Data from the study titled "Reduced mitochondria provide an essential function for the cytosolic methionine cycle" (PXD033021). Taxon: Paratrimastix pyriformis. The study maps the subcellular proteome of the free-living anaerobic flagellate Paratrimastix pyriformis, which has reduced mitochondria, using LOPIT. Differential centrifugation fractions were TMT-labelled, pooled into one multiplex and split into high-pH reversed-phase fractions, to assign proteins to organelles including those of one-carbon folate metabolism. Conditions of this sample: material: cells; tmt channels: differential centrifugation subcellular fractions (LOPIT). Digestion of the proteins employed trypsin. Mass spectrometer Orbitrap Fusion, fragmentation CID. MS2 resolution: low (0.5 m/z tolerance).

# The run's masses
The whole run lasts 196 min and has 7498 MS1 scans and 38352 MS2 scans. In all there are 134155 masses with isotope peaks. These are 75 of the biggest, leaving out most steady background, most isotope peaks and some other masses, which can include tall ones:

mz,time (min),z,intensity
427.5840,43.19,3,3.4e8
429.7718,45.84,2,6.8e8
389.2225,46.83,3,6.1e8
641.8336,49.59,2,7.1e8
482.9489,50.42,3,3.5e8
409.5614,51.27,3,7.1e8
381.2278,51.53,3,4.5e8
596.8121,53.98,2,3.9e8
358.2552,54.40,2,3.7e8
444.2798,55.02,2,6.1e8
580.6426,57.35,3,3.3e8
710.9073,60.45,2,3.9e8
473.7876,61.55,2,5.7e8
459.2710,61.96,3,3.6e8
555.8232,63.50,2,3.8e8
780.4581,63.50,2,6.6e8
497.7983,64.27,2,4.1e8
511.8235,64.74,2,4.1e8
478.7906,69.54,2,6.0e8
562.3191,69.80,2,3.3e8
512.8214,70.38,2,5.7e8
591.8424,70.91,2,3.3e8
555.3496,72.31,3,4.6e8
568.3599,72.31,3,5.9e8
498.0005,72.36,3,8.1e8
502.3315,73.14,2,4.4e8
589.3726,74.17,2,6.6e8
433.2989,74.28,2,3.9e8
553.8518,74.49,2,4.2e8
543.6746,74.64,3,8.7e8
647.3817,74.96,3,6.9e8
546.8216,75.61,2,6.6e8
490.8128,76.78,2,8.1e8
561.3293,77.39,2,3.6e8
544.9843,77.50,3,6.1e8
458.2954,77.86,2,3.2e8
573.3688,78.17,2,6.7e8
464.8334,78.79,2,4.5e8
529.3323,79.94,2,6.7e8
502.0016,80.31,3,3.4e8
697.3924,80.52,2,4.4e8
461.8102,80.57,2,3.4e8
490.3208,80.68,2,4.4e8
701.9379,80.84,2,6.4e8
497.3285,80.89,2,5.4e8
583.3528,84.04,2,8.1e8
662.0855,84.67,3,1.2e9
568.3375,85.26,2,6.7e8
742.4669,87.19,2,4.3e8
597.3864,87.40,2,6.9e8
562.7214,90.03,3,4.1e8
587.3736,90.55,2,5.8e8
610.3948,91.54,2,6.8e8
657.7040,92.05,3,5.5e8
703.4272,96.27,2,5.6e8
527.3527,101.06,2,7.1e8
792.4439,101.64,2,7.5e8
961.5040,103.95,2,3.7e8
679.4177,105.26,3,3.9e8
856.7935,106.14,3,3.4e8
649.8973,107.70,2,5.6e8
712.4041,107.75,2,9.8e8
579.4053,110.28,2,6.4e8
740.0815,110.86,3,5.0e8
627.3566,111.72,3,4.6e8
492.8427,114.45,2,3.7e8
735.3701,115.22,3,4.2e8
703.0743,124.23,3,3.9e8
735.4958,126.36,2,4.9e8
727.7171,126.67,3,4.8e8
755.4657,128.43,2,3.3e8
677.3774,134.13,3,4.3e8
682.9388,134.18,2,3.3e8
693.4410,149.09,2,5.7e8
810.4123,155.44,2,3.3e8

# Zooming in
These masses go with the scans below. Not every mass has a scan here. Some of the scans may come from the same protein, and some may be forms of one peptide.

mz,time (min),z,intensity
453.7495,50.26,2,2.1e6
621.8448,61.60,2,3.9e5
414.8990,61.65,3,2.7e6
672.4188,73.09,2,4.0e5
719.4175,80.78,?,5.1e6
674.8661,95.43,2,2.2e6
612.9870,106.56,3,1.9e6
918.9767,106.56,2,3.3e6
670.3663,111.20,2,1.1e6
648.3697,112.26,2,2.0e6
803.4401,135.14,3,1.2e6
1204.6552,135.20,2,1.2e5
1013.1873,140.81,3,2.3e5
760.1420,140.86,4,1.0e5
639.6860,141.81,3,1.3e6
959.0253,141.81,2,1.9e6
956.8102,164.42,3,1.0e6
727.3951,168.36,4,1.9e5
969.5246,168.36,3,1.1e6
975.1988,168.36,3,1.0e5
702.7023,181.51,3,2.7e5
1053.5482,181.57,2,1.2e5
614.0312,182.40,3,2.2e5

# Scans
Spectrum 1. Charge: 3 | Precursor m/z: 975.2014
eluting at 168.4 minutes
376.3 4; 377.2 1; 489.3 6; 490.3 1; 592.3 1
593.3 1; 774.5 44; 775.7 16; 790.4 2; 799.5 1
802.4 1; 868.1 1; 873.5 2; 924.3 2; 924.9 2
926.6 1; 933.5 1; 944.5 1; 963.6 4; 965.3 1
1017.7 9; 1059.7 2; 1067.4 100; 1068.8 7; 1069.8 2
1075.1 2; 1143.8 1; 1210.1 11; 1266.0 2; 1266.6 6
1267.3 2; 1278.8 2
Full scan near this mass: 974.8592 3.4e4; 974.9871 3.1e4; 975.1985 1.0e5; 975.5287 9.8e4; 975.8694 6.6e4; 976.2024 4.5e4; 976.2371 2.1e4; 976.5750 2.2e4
Marked peaks:
y1: 376.3
y2: 489.3
y2 isotope: 490.3
y5: 774.5
y6: 873.5
Putative peptide: [TMT6plex]-FSQPLYQANPVEM[Oxidation]LDAVPGMIK[TMT6plex] at M+1
Match probability: 85%

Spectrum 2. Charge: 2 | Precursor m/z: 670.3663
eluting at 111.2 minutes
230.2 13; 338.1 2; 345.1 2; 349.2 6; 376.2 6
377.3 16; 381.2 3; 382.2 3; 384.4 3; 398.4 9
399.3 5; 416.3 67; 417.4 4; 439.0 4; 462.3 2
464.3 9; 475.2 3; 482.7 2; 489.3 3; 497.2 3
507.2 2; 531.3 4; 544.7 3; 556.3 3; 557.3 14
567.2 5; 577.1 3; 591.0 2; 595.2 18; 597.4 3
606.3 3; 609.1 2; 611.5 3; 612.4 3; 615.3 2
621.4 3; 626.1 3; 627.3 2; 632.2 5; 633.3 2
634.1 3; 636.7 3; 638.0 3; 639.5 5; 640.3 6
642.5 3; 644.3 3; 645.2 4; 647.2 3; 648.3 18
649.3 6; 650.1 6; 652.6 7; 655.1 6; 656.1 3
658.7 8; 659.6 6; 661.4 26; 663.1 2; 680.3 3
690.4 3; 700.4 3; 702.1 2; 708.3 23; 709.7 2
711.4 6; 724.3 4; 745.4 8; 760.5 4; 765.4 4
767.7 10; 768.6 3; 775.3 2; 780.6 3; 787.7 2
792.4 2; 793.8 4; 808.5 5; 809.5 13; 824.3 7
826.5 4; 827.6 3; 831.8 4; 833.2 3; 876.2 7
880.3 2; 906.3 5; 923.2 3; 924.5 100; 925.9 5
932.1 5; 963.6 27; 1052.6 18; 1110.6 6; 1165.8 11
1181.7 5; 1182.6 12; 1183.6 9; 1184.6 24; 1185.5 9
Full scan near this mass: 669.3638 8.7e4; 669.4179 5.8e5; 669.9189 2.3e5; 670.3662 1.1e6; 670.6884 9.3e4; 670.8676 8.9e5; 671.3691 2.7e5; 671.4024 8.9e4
Marked peaks:
a1: 349.2
b1: 377.3
y3-H2O: 398.4
y3: 416.3
y3 isotope: 417.4
b2: 464.3
y4: 531.3
b3: 595.2
y5-NH3: 615.3
y5: 632.2
y5 isotope: 633.3
prec-H2O++: 661.4
b4-H2O: 690.4
b4: 708.3
y6: 745.4
b5: 809.5
b6: 924.5
y8: 963.6
b7: 1052.6
b8: 1165.8
Putative peptide: [TMT6plex]-FSMITDQLR
Match probability: 99%

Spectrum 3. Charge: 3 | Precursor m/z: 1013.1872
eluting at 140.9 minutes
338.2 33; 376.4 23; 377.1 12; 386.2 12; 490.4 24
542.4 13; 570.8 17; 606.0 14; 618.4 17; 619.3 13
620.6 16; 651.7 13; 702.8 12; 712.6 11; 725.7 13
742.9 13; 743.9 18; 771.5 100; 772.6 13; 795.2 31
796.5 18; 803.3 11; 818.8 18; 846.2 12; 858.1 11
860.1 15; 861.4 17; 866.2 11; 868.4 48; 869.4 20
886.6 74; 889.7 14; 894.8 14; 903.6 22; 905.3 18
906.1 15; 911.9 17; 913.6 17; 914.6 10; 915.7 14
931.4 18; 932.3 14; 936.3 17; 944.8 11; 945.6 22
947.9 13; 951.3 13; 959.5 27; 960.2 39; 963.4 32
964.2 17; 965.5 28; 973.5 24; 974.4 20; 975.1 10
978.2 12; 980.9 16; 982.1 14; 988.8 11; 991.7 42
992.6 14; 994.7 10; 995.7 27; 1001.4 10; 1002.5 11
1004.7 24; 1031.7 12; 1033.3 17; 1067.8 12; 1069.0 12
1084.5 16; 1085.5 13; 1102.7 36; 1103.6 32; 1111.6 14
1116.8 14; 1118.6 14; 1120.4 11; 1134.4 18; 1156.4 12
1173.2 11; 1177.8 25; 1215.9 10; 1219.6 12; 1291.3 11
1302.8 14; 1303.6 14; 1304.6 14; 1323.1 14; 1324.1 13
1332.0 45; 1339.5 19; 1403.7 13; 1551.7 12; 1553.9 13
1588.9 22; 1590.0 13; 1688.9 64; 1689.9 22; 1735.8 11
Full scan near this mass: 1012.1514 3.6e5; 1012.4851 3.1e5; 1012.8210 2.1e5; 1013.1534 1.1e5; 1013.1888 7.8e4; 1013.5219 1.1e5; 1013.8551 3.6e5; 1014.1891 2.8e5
Marked peaks:
y4++: 338.2
y1: 376.4
b2: 490.4
b3: 618.4
y11++: 725.7
y5: 771.5
y5 isotope: 772.6
b12++: 795.2
y12++: 818.8
b13++: 868.4
y6: 886.6
b14++: 911.9
b6-H2O: 913.6
b6-H2O isotope: 914.6
y7: 973.5
b7: 1002.5
b16++: 1033.3
y8: 1102.7
y8 isotope: 1103.6
b8: 1116.8
b18++: 1134.4
y9: 1215.9
y10: 1302.8
b22++: 1332.0
b12: 1588.9
b12 isotope: 1590.0
b13: 1735.8
Putative peptide: [TMT6plex]-FIQANQANGNDWFSIESDPQGLK[TMT6plex]
Match probability: 99%

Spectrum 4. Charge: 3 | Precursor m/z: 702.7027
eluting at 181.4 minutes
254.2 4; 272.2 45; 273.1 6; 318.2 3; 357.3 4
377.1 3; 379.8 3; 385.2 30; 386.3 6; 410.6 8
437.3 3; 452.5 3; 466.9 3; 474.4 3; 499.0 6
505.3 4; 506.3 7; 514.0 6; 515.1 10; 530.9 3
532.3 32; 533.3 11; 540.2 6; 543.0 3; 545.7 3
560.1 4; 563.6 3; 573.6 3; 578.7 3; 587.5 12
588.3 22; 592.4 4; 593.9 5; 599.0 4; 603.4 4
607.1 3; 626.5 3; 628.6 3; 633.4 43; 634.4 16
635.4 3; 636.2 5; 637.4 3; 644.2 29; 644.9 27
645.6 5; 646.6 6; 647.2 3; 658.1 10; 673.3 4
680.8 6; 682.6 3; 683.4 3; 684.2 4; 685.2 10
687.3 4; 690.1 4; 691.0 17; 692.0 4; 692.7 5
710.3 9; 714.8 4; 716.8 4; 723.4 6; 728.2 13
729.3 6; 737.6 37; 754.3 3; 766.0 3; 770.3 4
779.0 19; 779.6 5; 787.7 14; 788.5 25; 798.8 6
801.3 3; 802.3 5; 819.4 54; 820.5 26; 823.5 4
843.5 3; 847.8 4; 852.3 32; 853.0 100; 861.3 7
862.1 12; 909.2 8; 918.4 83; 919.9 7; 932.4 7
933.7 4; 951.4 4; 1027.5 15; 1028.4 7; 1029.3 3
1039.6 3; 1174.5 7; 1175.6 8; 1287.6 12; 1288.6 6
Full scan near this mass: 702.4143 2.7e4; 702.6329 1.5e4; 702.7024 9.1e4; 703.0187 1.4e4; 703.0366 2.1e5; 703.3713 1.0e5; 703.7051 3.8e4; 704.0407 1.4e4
Marked peaks:
y2: 272.2
y3: 385.2
y3 isotope: 386.3
y7++: 466.9
y4: 532.3
y4 isotope: 533.3
b2: 540.2
y5: 633.4
y5 isotope: 634.4
b9++: 644.2
b4-H2O: 710.3
b10++: 737.6
b11-H2O++: 779.0
b11++: 787.7
y6: 819.4
y6 isotope: 820.5
b12-H2O++: 852.3
b13-H2O++: 909.2
b13++: 918.4
y7: 932.4
b7: 1027.5
b7 isotope: 1028.4
b8: 1174.5
b9: 1287.6
b9 isotope: 1288.6
Putative peptide: [TMT6plex]-FYTSPSDFLWTFLPR
Match probability: 99%

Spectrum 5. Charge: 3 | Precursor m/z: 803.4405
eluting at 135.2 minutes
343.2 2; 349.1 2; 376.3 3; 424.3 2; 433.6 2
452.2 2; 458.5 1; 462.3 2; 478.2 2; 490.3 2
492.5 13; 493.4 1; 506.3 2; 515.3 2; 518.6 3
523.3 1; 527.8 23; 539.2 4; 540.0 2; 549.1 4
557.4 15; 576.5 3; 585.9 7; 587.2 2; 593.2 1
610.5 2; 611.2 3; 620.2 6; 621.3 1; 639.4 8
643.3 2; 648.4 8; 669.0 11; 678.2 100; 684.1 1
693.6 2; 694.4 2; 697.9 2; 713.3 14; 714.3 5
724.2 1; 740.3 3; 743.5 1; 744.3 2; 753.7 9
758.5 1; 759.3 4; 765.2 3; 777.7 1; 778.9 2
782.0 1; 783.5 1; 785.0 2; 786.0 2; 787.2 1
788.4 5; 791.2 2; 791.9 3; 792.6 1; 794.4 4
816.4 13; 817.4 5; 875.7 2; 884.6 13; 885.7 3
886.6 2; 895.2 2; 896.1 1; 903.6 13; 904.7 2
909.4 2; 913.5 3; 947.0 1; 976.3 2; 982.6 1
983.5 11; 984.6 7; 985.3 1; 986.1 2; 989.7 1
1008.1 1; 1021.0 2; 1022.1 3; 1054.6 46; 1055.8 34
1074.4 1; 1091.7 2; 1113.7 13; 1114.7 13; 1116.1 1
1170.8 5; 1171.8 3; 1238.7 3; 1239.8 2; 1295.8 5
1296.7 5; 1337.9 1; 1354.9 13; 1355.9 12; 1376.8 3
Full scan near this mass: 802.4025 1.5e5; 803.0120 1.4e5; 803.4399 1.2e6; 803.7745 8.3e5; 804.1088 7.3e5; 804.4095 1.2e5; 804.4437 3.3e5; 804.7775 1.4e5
Marked peaks:
b7++: 492.5
b2: 506.3
b8++: 527.8
y11++: 557.4
y12++: 585.9
b11-H2O++: 639.4
b11++: 648.4
y14-H2O++: 669.0
y14++: 678.2
y15++: 713.3
b4: 740.3
b13++: 753.7
y8: 816.4
y8 isotope: 817.4
b6: 884.6
b6 isotope: 885.7
y9: 903.6
y9 isotope: 904.7
b7: 983.5
b7 isotope: 984.6
b8: 1054.6
b8 isotope: 1055.8
y11: 1113.7
y12: 1170.8
y12 isotope: 1171.8
b10: 1238.7
b10 isotope: 1239.8
b11: 1295.8
y14: 1354.9
y14 isotope: 1355.9
Putative peptide: [TMT6plex]-IYSFSGVAPSGPISPVASLSSR
Match probability: 99%

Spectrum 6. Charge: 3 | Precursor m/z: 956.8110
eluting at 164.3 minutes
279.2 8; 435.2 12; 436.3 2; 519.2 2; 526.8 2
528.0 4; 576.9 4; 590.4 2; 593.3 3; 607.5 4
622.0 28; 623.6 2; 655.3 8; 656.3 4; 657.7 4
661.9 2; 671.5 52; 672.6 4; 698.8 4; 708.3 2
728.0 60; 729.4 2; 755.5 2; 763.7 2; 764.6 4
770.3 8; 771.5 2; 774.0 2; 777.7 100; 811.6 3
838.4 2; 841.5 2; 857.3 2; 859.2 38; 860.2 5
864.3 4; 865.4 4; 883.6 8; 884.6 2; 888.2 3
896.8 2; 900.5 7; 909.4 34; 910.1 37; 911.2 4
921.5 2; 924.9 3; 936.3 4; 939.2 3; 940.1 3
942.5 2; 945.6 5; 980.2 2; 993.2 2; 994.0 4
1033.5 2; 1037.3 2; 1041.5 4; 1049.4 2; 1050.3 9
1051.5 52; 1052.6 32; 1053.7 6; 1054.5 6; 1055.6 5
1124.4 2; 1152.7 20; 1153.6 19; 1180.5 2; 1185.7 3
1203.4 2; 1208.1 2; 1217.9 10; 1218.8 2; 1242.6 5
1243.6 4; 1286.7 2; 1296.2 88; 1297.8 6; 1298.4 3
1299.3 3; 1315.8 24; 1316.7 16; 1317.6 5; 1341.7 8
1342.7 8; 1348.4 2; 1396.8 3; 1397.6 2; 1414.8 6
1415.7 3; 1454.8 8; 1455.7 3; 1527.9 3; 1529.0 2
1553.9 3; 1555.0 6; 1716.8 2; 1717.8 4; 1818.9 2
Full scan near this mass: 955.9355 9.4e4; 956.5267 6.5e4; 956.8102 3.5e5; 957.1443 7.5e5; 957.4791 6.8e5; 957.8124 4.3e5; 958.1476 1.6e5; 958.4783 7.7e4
Marked peaks:
y2: 279.2
y3: 435.2
y3 isotope: 436.3
y10++: 576.9
b3: 607.5
b9++: 622.0
y5: 655.3
y5 isotope: 656.3
b10++: 671.5
b11++: 728.0
y13++: 764.6
y6: 770.3
y6 isotope: 771.5
b12++: 777.7
b5: 811.6
b13++: 859.2
y7: 883.6
y7 isotope: 884.6
b14++: 909.4
b6-H2O: 921.5
b17++: 1050.3
y9: 1051.5
y9 isotope: 1052.6
b7: 1054.5
b7 isotope: 1055.6
y10: 1152.7
b8: 1185.7
b20++: 1217.9
b9: 1242.6
b9 isotope: 1243.6
y11: 1315.8
y11 isotope: 1316.7
b10: 1341.7
y12: 1414.8
y12 isotope: 1415.7
b11: 1454.8
b11 isotope: 1455.7
y13: 1527.9
y13 isotope: 1529.0
b12: 1553.9
b13: 1716.8
Putative peptide: [TMT6plex]-YVDGFQDMGVLVYTPAIDGYRPY
Match probability: 99%

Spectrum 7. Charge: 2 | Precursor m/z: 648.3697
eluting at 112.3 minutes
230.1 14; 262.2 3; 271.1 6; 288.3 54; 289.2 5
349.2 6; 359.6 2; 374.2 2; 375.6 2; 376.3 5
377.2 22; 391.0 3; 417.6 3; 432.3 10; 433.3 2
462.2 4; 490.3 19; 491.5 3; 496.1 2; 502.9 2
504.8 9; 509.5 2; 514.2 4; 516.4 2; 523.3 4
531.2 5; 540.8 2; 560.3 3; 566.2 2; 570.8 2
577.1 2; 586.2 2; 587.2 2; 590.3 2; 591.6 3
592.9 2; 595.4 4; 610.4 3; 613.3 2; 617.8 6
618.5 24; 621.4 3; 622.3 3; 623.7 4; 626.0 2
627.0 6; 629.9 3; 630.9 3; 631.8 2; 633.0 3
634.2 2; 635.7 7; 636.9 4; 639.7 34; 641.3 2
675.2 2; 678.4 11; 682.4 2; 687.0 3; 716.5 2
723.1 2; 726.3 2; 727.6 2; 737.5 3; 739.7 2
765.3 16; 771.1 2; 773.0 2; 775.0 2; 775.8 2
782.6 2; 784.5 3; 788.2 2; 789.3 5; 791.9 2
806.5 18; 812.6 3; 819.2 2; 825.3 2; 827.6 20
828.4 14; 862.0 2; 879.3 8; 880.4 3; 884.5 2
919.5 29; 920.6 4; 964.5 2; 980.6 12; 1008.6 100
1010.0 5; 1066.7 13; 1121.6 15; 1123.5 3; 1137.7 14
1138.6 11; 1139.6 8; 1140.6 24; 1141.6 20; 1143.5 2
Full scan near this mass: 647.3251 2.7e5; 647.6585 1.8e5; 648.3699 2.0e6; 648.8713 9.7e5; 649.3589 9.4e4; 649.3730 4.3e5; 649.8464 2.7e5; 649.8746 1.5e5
Marked peaks:
y2-NH3: 271.1
y2: 288.3
a1: 349.2
b1: 377.2
a2: 462.2
b2: 490.3
y4-NH3: 514.2
y4: 531.2
b3: 618.5
prec-H2O++: 639.7
y5: 678.4
b4: 765.3
y6: 806.5
b5: 879.3
b5 isotope: 880.4
y7: 919.5
y7 isotope: 920.6
a6: 980.6
b6: 1008.6
b7: 1121.6
Putative peptide: [TMT6plex]-FIQFNELR
Match probability: 99%

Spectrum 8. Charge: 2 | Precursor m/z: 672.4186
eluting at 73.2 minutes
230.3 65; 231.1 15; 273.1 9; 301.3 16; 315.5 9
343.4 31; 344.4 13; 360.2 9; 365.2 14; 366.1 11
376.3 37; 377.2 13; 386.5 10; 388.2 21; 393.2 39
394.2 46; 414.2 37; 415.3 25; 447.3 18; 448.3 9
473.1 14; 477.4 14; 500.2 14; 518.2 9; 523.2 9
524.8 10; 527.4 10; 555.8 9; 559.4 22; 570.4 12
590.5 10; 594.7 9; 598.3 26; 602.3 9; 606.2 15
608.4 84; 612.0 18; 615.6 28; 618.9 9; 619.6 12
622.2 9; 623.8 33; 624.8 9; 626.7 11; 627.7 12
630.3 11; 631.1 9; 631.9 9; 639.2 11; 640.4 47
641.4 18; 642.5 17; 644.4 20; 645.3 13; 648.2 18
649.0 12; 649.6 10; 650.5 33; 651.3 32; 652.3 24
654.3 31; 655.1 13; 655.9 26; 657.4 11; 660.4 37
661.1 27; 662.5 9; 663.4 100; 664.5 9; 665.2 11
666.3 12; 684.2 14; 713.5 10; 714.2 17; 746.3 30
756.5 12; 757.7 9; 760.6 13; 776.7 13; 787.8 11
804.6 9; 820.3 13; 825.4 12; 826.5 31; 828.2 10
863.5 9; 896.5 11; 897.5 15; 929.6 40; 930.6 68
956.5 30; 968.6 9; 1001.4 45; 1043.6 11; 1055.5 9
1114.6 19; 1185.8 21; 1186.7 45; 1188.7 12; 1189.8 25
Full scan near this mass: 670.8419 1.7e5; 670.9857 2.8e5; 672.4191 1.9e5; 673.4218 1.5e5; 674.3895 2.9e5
Marked peaks: none
Putative peptide: unidentified

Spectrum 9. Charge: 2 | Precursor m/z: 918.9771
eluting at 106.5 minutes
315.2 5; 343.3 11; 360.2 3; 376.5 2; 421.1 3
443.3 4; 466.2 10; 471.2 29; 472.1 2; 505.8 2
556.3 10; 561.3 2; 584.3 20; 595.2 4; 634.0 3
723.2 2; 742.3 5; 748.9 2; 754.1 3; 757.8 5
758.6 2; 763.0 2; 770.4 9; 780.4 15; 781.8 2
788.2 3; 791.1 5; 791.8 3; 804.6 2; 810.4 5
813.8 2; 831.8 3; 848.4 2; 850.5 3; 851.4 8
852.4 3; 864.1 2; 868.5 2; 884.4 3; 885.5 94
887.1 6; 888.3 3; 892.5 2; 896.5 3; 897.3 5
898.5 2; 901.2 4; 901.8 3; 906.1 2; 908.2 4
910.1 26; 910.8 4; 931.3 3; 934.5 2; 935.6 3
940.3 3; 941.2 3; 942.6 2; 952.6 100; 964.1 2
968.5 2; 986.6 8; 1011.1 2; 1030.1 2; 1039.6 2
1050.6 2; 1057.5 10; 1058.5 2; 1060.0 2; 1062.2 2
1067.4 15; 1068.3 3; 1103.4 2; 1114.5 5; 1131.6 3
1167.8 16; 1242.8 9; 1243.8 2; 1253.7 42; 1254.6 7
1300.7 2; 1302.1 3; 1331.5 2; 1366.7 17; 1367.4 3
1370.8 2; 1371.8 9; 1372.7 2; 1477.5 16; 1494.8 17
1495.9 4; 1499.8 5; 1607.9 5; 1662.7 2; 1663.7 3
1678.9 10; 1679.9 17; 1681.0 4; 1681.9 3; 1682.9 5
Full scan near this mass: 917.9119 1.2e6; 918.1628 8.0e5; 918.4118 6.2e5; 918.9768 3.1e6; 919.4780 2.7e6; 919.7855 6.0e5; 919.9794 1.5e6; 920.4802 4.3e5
Marked peaks:
a1: 315.2
b1: 343.3
a2: 443.3
y3: 466.2
b2: 471.2
b2 isotope: 472.1
a3: 556.3
b3: 584.3
y4: 595.2
b4: 770.4
y6: 780.4
y7: 851.4
y7 isotope: 852.4
b5-NH3: 868.5
b5: 885.5
prec-H2O++: 910.1
y8-H2O: 934.5
y8: 952.6
b6: 986.6
b7-H2O: 1039.6
b7: 1057.5
b7 isotope: 1058.5
y9: 1067.4
y9 isotope: 1068.3
b8: 1114.5
b9: 1242.8
b9 isotope: 1243.8
y10: 1253.7
y10 isotope: 1254.6
y11: 1366.7
b10: 1371.8
b10 isotope: 1372.7
y12: 1494.8
y12 isotope: 1495.9
b11: 1499.8
b12: 1662.7
b12 isotope: 1663.7
Putative peptide: [TMT6plex]-LQIWDTAGQEQYR
Match probability: 99%

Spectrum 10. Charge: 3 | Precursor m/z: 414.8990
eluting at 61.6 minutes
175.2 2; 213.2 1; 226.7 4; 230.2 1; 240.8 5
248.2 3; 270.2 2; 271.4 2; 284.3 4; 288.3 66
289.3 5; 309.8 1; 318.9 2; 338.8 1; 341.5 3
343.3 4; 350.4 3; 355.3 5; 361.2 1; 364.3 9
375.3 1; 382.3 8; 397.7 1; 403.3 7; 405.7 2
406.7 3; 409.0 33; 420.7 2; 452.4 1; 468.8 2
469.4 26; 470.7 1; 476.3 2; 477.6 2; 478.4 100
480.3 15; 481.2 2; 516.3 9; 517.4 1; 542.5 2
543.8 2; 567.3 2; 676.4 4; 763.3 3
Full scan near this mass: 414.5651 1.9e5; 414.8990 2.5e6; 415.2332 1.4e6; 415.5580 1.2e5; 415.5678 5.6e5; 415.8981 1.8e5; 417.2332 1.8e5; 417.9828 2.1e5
Marked peaks:
y1: 175.2
b2++: 240.8
b3++: 284.3
y2: 288.3
b1: 343.3
b4-H2O++: 355.3
b4++: 364.3
y6++: 382.3
y3: 403.3
prec-H2O+++: 409.0
b6-H2O++: 469.4
b6++: 478.4
b2: 480.3
b2 isotope: 481.2
y4: 516.3
y4 isotope: 517.4
b3: 567.3
y5: 676.4
y6: 763.3
Putative peptide: [TMT6plex]-LHSC[Carbamidomethyl]IDLR
Match probability: 99%

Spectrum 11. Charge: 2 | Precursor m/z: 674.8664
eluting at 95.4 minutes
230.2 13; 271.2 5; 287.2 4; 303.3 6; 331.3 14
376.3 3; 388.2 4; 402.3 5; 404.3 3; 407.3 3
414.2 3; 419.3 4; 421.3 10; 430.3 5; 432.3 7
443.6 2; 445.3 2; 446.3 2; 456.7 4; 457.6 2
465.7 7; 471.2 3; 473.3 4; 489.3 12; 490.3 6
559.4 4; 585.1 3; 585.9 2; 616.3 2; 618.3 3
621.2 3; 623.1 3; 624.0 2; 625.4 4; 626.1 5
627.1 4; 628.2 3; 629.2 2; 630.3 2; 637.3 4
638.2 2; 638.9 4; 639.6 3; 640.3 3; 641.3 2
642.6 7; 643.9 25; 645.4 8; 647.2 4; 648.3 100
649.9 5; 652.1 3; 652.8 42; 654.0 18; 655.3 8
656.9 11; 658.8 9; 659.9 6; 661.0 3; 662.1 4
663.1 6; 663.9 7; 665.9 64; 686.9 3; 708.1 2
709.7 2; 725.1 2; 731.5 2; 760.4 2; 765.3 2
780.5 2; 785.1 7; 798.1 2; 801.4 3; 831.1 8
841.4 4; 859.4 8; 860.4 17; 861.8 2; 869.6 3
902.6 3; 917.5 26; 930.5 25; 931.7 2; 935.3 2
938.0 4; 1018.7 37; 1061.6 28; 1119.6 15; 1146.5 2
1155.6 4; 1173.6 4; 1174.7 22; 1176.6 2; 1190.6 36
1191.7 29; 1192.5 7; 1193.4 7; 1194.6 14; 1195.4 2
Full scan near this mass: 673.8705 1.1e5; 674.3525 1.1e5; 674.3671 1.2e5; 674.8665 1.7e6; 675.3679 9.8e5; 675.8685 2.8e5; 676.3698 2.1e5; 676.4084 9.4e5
Marked peaks:
y2-NH3: 271.2
a1: 303.3
b1: 331.3
y3-NH3: 402.3
a2: 404.3
b2-H2O: 414.2
y3: 419.3
b2: 432.3
y4-NH3: 473.3
b3: 489.3
y4: 490.3
a5: 645.4
b5-H2O: 655.3
prec-H2O++: 665.9
b6: 859.4
y7: 860.4
y8: 917.5
b7: 930.5
b7 isotope: 931.7
y9: 1018.7
b8: 1061.6
b9: 1174.7
Putative peptide: [TMT6plex]-TTGPSWAMLR
Match probability: 99%

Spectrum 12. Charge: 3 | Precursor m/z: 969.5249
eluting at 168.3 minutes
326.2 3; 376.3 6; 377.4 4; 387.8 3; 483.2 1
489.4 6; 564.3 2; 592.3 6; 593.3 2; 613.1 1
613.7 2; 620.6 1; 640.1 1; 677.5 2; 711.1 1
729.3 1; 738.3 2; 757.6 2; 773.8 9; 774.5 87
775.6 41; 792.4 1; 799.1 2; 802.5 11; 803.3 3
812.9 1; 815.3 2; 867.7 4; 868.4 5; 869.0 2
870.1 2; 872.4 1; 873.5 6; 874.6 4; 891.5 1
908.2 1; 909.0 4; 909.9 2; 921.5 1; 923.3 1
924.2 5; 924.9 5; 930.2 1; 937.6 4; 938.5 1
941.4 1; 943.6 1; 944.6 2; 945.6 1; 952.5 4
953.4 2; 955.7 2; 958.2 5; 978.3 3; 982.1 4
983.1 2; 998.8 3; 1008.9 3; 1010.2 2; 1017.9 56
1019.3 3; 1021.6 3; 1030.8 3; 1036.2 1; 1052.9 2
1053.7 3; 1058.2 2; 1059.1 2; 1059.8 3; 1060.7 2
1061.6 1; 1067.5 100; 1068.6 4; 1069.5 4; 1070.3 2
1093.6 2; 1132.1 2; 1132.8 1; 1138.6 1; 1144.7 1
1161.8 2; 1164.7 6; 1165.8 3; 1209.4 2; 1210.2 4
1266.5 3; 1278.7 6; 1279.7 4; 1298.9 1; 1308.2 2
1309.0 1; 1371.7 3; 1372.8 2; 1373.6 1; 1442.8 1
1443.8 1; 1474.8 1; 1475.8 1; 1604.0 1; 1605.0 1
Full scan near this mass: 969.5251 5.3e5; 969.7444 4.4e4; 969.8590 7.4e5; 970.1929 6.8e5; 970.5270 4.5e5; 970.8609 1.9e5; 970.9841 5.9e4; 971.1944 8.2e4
Marked peaks:
y1: 376.3
y5++: 387.8
y2: 489.4
b3: 592.3
b3 isotope: 593.3
y5: 774.5
y5 isotope: 775.6
b5: 802.5
b5 isotope: 803.3
y6: 873.5
y6 isotope: 874.6
a6: 937.6
y7: 944.6
y7 isotope: 945.6
b15++: 982.1
b16++: 1017.9
b17-H2O++: 1058.2
b17++: 1067.5
b8: 1164.7
b8 isotope: 1165.8
b9: 1278.7
b9 isotope: 1279.7
Putative peptide: [TMT6plex]-FSQPLYQANPVEMLDAVPGMIK[TMT6plex]
Match probability: 99%

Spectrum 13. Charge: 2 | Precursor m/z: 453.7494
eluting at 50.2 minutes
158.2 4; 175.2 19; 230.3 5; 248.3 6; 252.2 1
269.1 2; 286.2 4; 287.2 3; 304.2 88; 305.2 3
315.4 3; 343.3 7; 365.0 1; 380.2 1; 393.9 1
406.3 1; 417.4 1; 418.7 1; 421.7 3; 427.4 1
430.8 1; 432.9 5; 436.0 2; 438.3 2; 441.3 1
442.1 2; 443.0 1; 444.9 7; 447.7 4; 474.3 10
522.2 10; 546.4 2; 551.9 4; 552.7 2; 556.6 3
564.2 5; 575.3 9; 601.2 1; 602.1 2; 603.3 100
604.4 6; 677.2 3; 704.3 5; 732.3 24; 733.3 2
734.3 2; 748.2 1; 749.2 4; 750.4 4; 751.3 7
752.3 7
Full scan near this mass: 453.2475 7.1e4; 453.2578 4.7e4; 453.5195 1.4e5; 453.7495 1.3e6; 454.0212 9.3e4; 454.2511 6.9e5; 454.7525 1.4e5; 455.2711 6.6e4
Marked peaks: none
Putative peptide: unidentified

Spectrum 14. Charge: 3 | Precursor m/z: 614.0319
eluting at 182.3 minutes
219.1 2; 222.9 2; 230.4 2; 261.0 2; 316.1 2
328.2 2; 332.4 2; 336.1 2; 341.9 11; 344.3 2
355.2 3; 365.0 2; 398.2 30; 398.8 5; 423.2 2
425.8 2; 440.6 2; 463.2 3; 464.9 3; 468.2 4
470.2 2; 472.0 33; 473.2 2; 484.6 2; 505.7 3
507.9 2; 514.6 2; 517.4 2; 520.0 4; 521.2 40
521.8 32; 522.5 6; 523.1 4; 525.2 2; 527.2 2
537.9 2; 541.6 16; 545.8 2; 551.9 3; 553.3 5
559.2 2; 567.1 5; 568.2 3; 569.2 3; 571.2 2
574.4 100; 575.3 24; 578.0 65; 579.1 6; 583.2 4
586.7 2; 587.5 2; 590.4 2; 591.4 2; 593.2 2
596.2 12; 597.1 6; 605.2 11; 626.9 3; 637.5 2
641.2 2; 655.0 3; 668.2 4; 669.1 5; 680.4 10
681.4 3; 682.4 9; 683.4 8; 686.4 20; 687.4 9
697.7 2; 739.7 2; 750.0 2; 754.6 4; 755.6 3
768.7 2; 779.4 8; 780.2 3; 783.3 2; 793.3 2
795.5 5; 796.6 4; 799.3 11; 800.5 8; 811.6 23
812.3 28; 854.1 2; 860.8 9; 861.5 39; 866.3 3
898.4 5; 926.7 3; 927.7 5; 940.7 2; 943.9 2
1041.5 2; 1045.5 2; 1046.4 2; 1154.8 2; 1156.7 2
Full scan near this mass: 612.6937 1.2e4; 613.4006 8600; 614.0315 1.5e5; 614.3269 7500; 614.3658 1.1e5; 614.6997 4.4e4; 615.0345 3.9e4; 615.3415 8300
Marked peaks: none
Putative peptide: no peptide assigned

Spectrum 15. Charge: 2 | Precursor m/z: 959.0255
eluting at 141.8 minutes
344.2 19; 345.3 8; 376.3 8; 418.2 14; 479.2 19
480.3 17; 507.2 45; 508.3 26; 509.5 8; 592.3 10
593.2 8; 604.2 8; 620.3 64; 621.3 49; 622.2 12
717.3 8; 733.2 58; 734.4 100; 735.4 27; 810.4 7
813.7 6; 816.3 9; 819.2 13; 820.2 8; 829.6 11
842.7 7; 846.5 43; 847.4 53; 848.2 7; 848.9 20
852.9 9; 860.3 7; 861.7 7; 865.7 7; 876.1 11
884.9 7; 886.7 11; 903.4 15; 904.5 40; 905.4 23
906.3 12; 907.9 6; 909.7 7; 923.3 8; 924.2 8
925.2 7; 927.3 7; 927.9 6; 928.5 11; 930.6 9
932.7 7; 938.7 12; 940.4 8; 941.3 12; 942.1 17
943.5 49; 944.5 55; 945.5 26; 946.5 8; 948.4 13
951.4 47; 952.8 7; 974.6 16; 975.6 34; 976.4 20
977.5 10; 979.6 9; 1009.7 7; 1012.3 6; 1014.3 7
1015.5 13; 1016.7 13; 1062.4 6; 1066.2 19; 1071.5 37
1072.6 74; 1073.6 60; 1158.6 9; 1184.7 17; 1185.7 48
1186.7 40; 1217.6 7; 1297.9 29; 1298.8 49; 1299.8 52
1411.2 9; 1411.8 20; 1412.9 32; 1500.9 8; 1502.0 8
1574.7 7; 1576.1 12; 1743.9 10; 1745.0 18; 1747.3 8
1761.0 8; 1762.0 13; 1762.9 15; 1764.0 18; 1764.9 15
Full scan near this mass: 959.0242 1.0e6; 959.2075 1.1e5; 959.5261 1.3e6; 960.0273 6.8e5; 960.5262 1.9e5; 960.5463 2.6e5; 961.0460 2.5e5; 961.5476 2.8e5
Marked peaks:
b1: 344.2
y3: 418.2
a2: 479.2
b2: 507.2
a3: 592.3
b3: 620.3
y5: 733.2
b5-NH3: 829.6
b5: 846.5
b6: 903.4
y7: 943.5
b7: 974.6
y8: 1014.3
y9: 1071.5
b9: 1184.7
Putative peptide: [TMT6plex]-NYILLGAPLWEQDR
Match probability: 99%

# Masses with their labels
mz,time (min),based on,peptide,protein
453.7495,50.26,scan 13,not assigned,-
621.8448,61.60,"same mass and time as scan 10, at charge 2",[TMT6plex]-LHSC[Carbamidomethyl]IDLR,Dynein heavy chain 5 (A0ABQ8UM14)
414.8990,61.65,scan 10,[TMT6plex]-LHSC[Carbamidomethyl]IDLR,Dynein heavy chain 5 (A0ABQ8UM14)
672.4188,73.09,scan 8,not assigned,-
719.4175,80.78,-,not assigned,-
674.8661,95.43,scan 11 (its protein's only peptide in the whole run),[TMT6plex]-TTGPSWAMLR,Cathepsin B (A0ABQ8UDW1) (rests on one peptide)
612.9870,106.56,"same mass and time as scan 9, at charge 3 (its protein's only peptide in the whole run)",[TMT6plex]-LQIWDTAGQEQYR,Ras-related protein RAB1BV (A0ABQ8UM17) (rests on one peptide)
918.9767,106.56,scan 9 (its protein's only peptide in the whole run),[TMT6plex]-LQIWDTAGQEQYR,Ras-related protein RAB1BV (A0ABQ8UM17) (rests on one peptide)
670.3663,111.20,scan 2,[TMT6plex]-FSMITDQLR,Dynein heavy chain 5 (A0ABQ8UM14)
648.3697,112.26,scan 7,[TMT6plex]-FIQFNELR,Enhancer of rudimentary (A0ABQ8URT9)
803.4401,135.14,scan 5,[TMT6plex]-IYSFSGVAPSGPISPVASLSSR,Uncharacterized protein (A0ABQ8U9E8)
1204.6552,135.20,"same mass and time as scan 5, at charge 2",[TMT6plex]-IYSFSGVAPSGPISPVASLSSR,Uncharacterized protein (A0ABQ8U9E8)
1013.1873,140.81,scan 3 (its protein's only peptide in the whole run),[TMT6plex]-FIQANQANGNDWFSIESDPQGLK[TMT6plex],Ubiquitin-fold modifier-conjugating enzyme 1 (A0ABQ8UED4) (rests on one peptide)
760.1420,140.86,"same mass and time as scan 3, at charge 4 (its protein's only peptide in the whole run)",[TMT6plex]-FIQANQANGNDWFSIESDPQGLK[TMT6plex],Ubiquitin-fold modifier-conjugating enzyme 1 (A0ABQ8UED4) (rests on one peptide)
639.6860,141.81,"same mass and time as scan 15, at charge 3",[TMT6plex]-NYILLGAPLWEQDR,Dynein heavy chain 5 (A0ABQ8UM14)
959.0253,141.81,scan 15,[TMT6plex]-NYILLGAPLWEQDR,Dynein heavy chain 5 (A0ABQ8UM14)
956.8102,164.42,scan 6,[TMT6plex]-YVDGFQDMGVLVYTPAIDGYRPY,Enhancer of rudimentary (A0ABQ8URT9)
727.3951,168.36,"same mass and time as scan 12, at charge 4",[TMT6plex]-FSQPLYQANPVEMLDAVPGMIK[TMT6plex],Dynein heavy chain 5 (A0ABQ8UM14)
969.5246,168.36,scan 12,[TMT6plex]-FSQPLYQANPVEMLDAVPGMIK[TMT6plex],Dynein heavy chain 5 (A0ABQ8UM14)
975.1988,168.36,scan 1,[TMT6plex]-FSQPLYQANPVEM[Oxidation]LDAVPGMIK[TMT6plex] at M+1,Dynein heavy chain 5 (A0ABQ8UM14)
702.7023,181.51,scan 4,[TMT6plex]-FYTSPSDFLWTFLPR,Uncharacterized protein (A0ABQ8U9E8)
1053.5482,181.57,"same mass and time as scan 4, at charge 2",[TMT6plex]-FYTSPSDFLWTFLPR,Uncharacterized protein (A0ABQ8U9E8)
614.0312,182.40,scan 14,not assigned,-

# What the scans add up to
- Scans 1, 2, 10, 12 and 15: 4 peptides of Dynein heavy chain 5 (PAPYR_5946, A0ABQ8UM14). These scans cover residues 278-286, 335-356, 391-404 and 411-418 of its 512 residues.
- Scans 4 and 5: 2 peptides of Uncharacterized protein (PAPYR_9025, A0ABQ8U9E8). These scans cover residues 229-243 and 448-469 of its 604 residues.
- Scans 6 and 7: 2 peptides of Enhancer of rudimentary (PAPYR_3460, A0ABQ8URT9). These scans cover residues 17-24 and 74-96 of its 117 residues.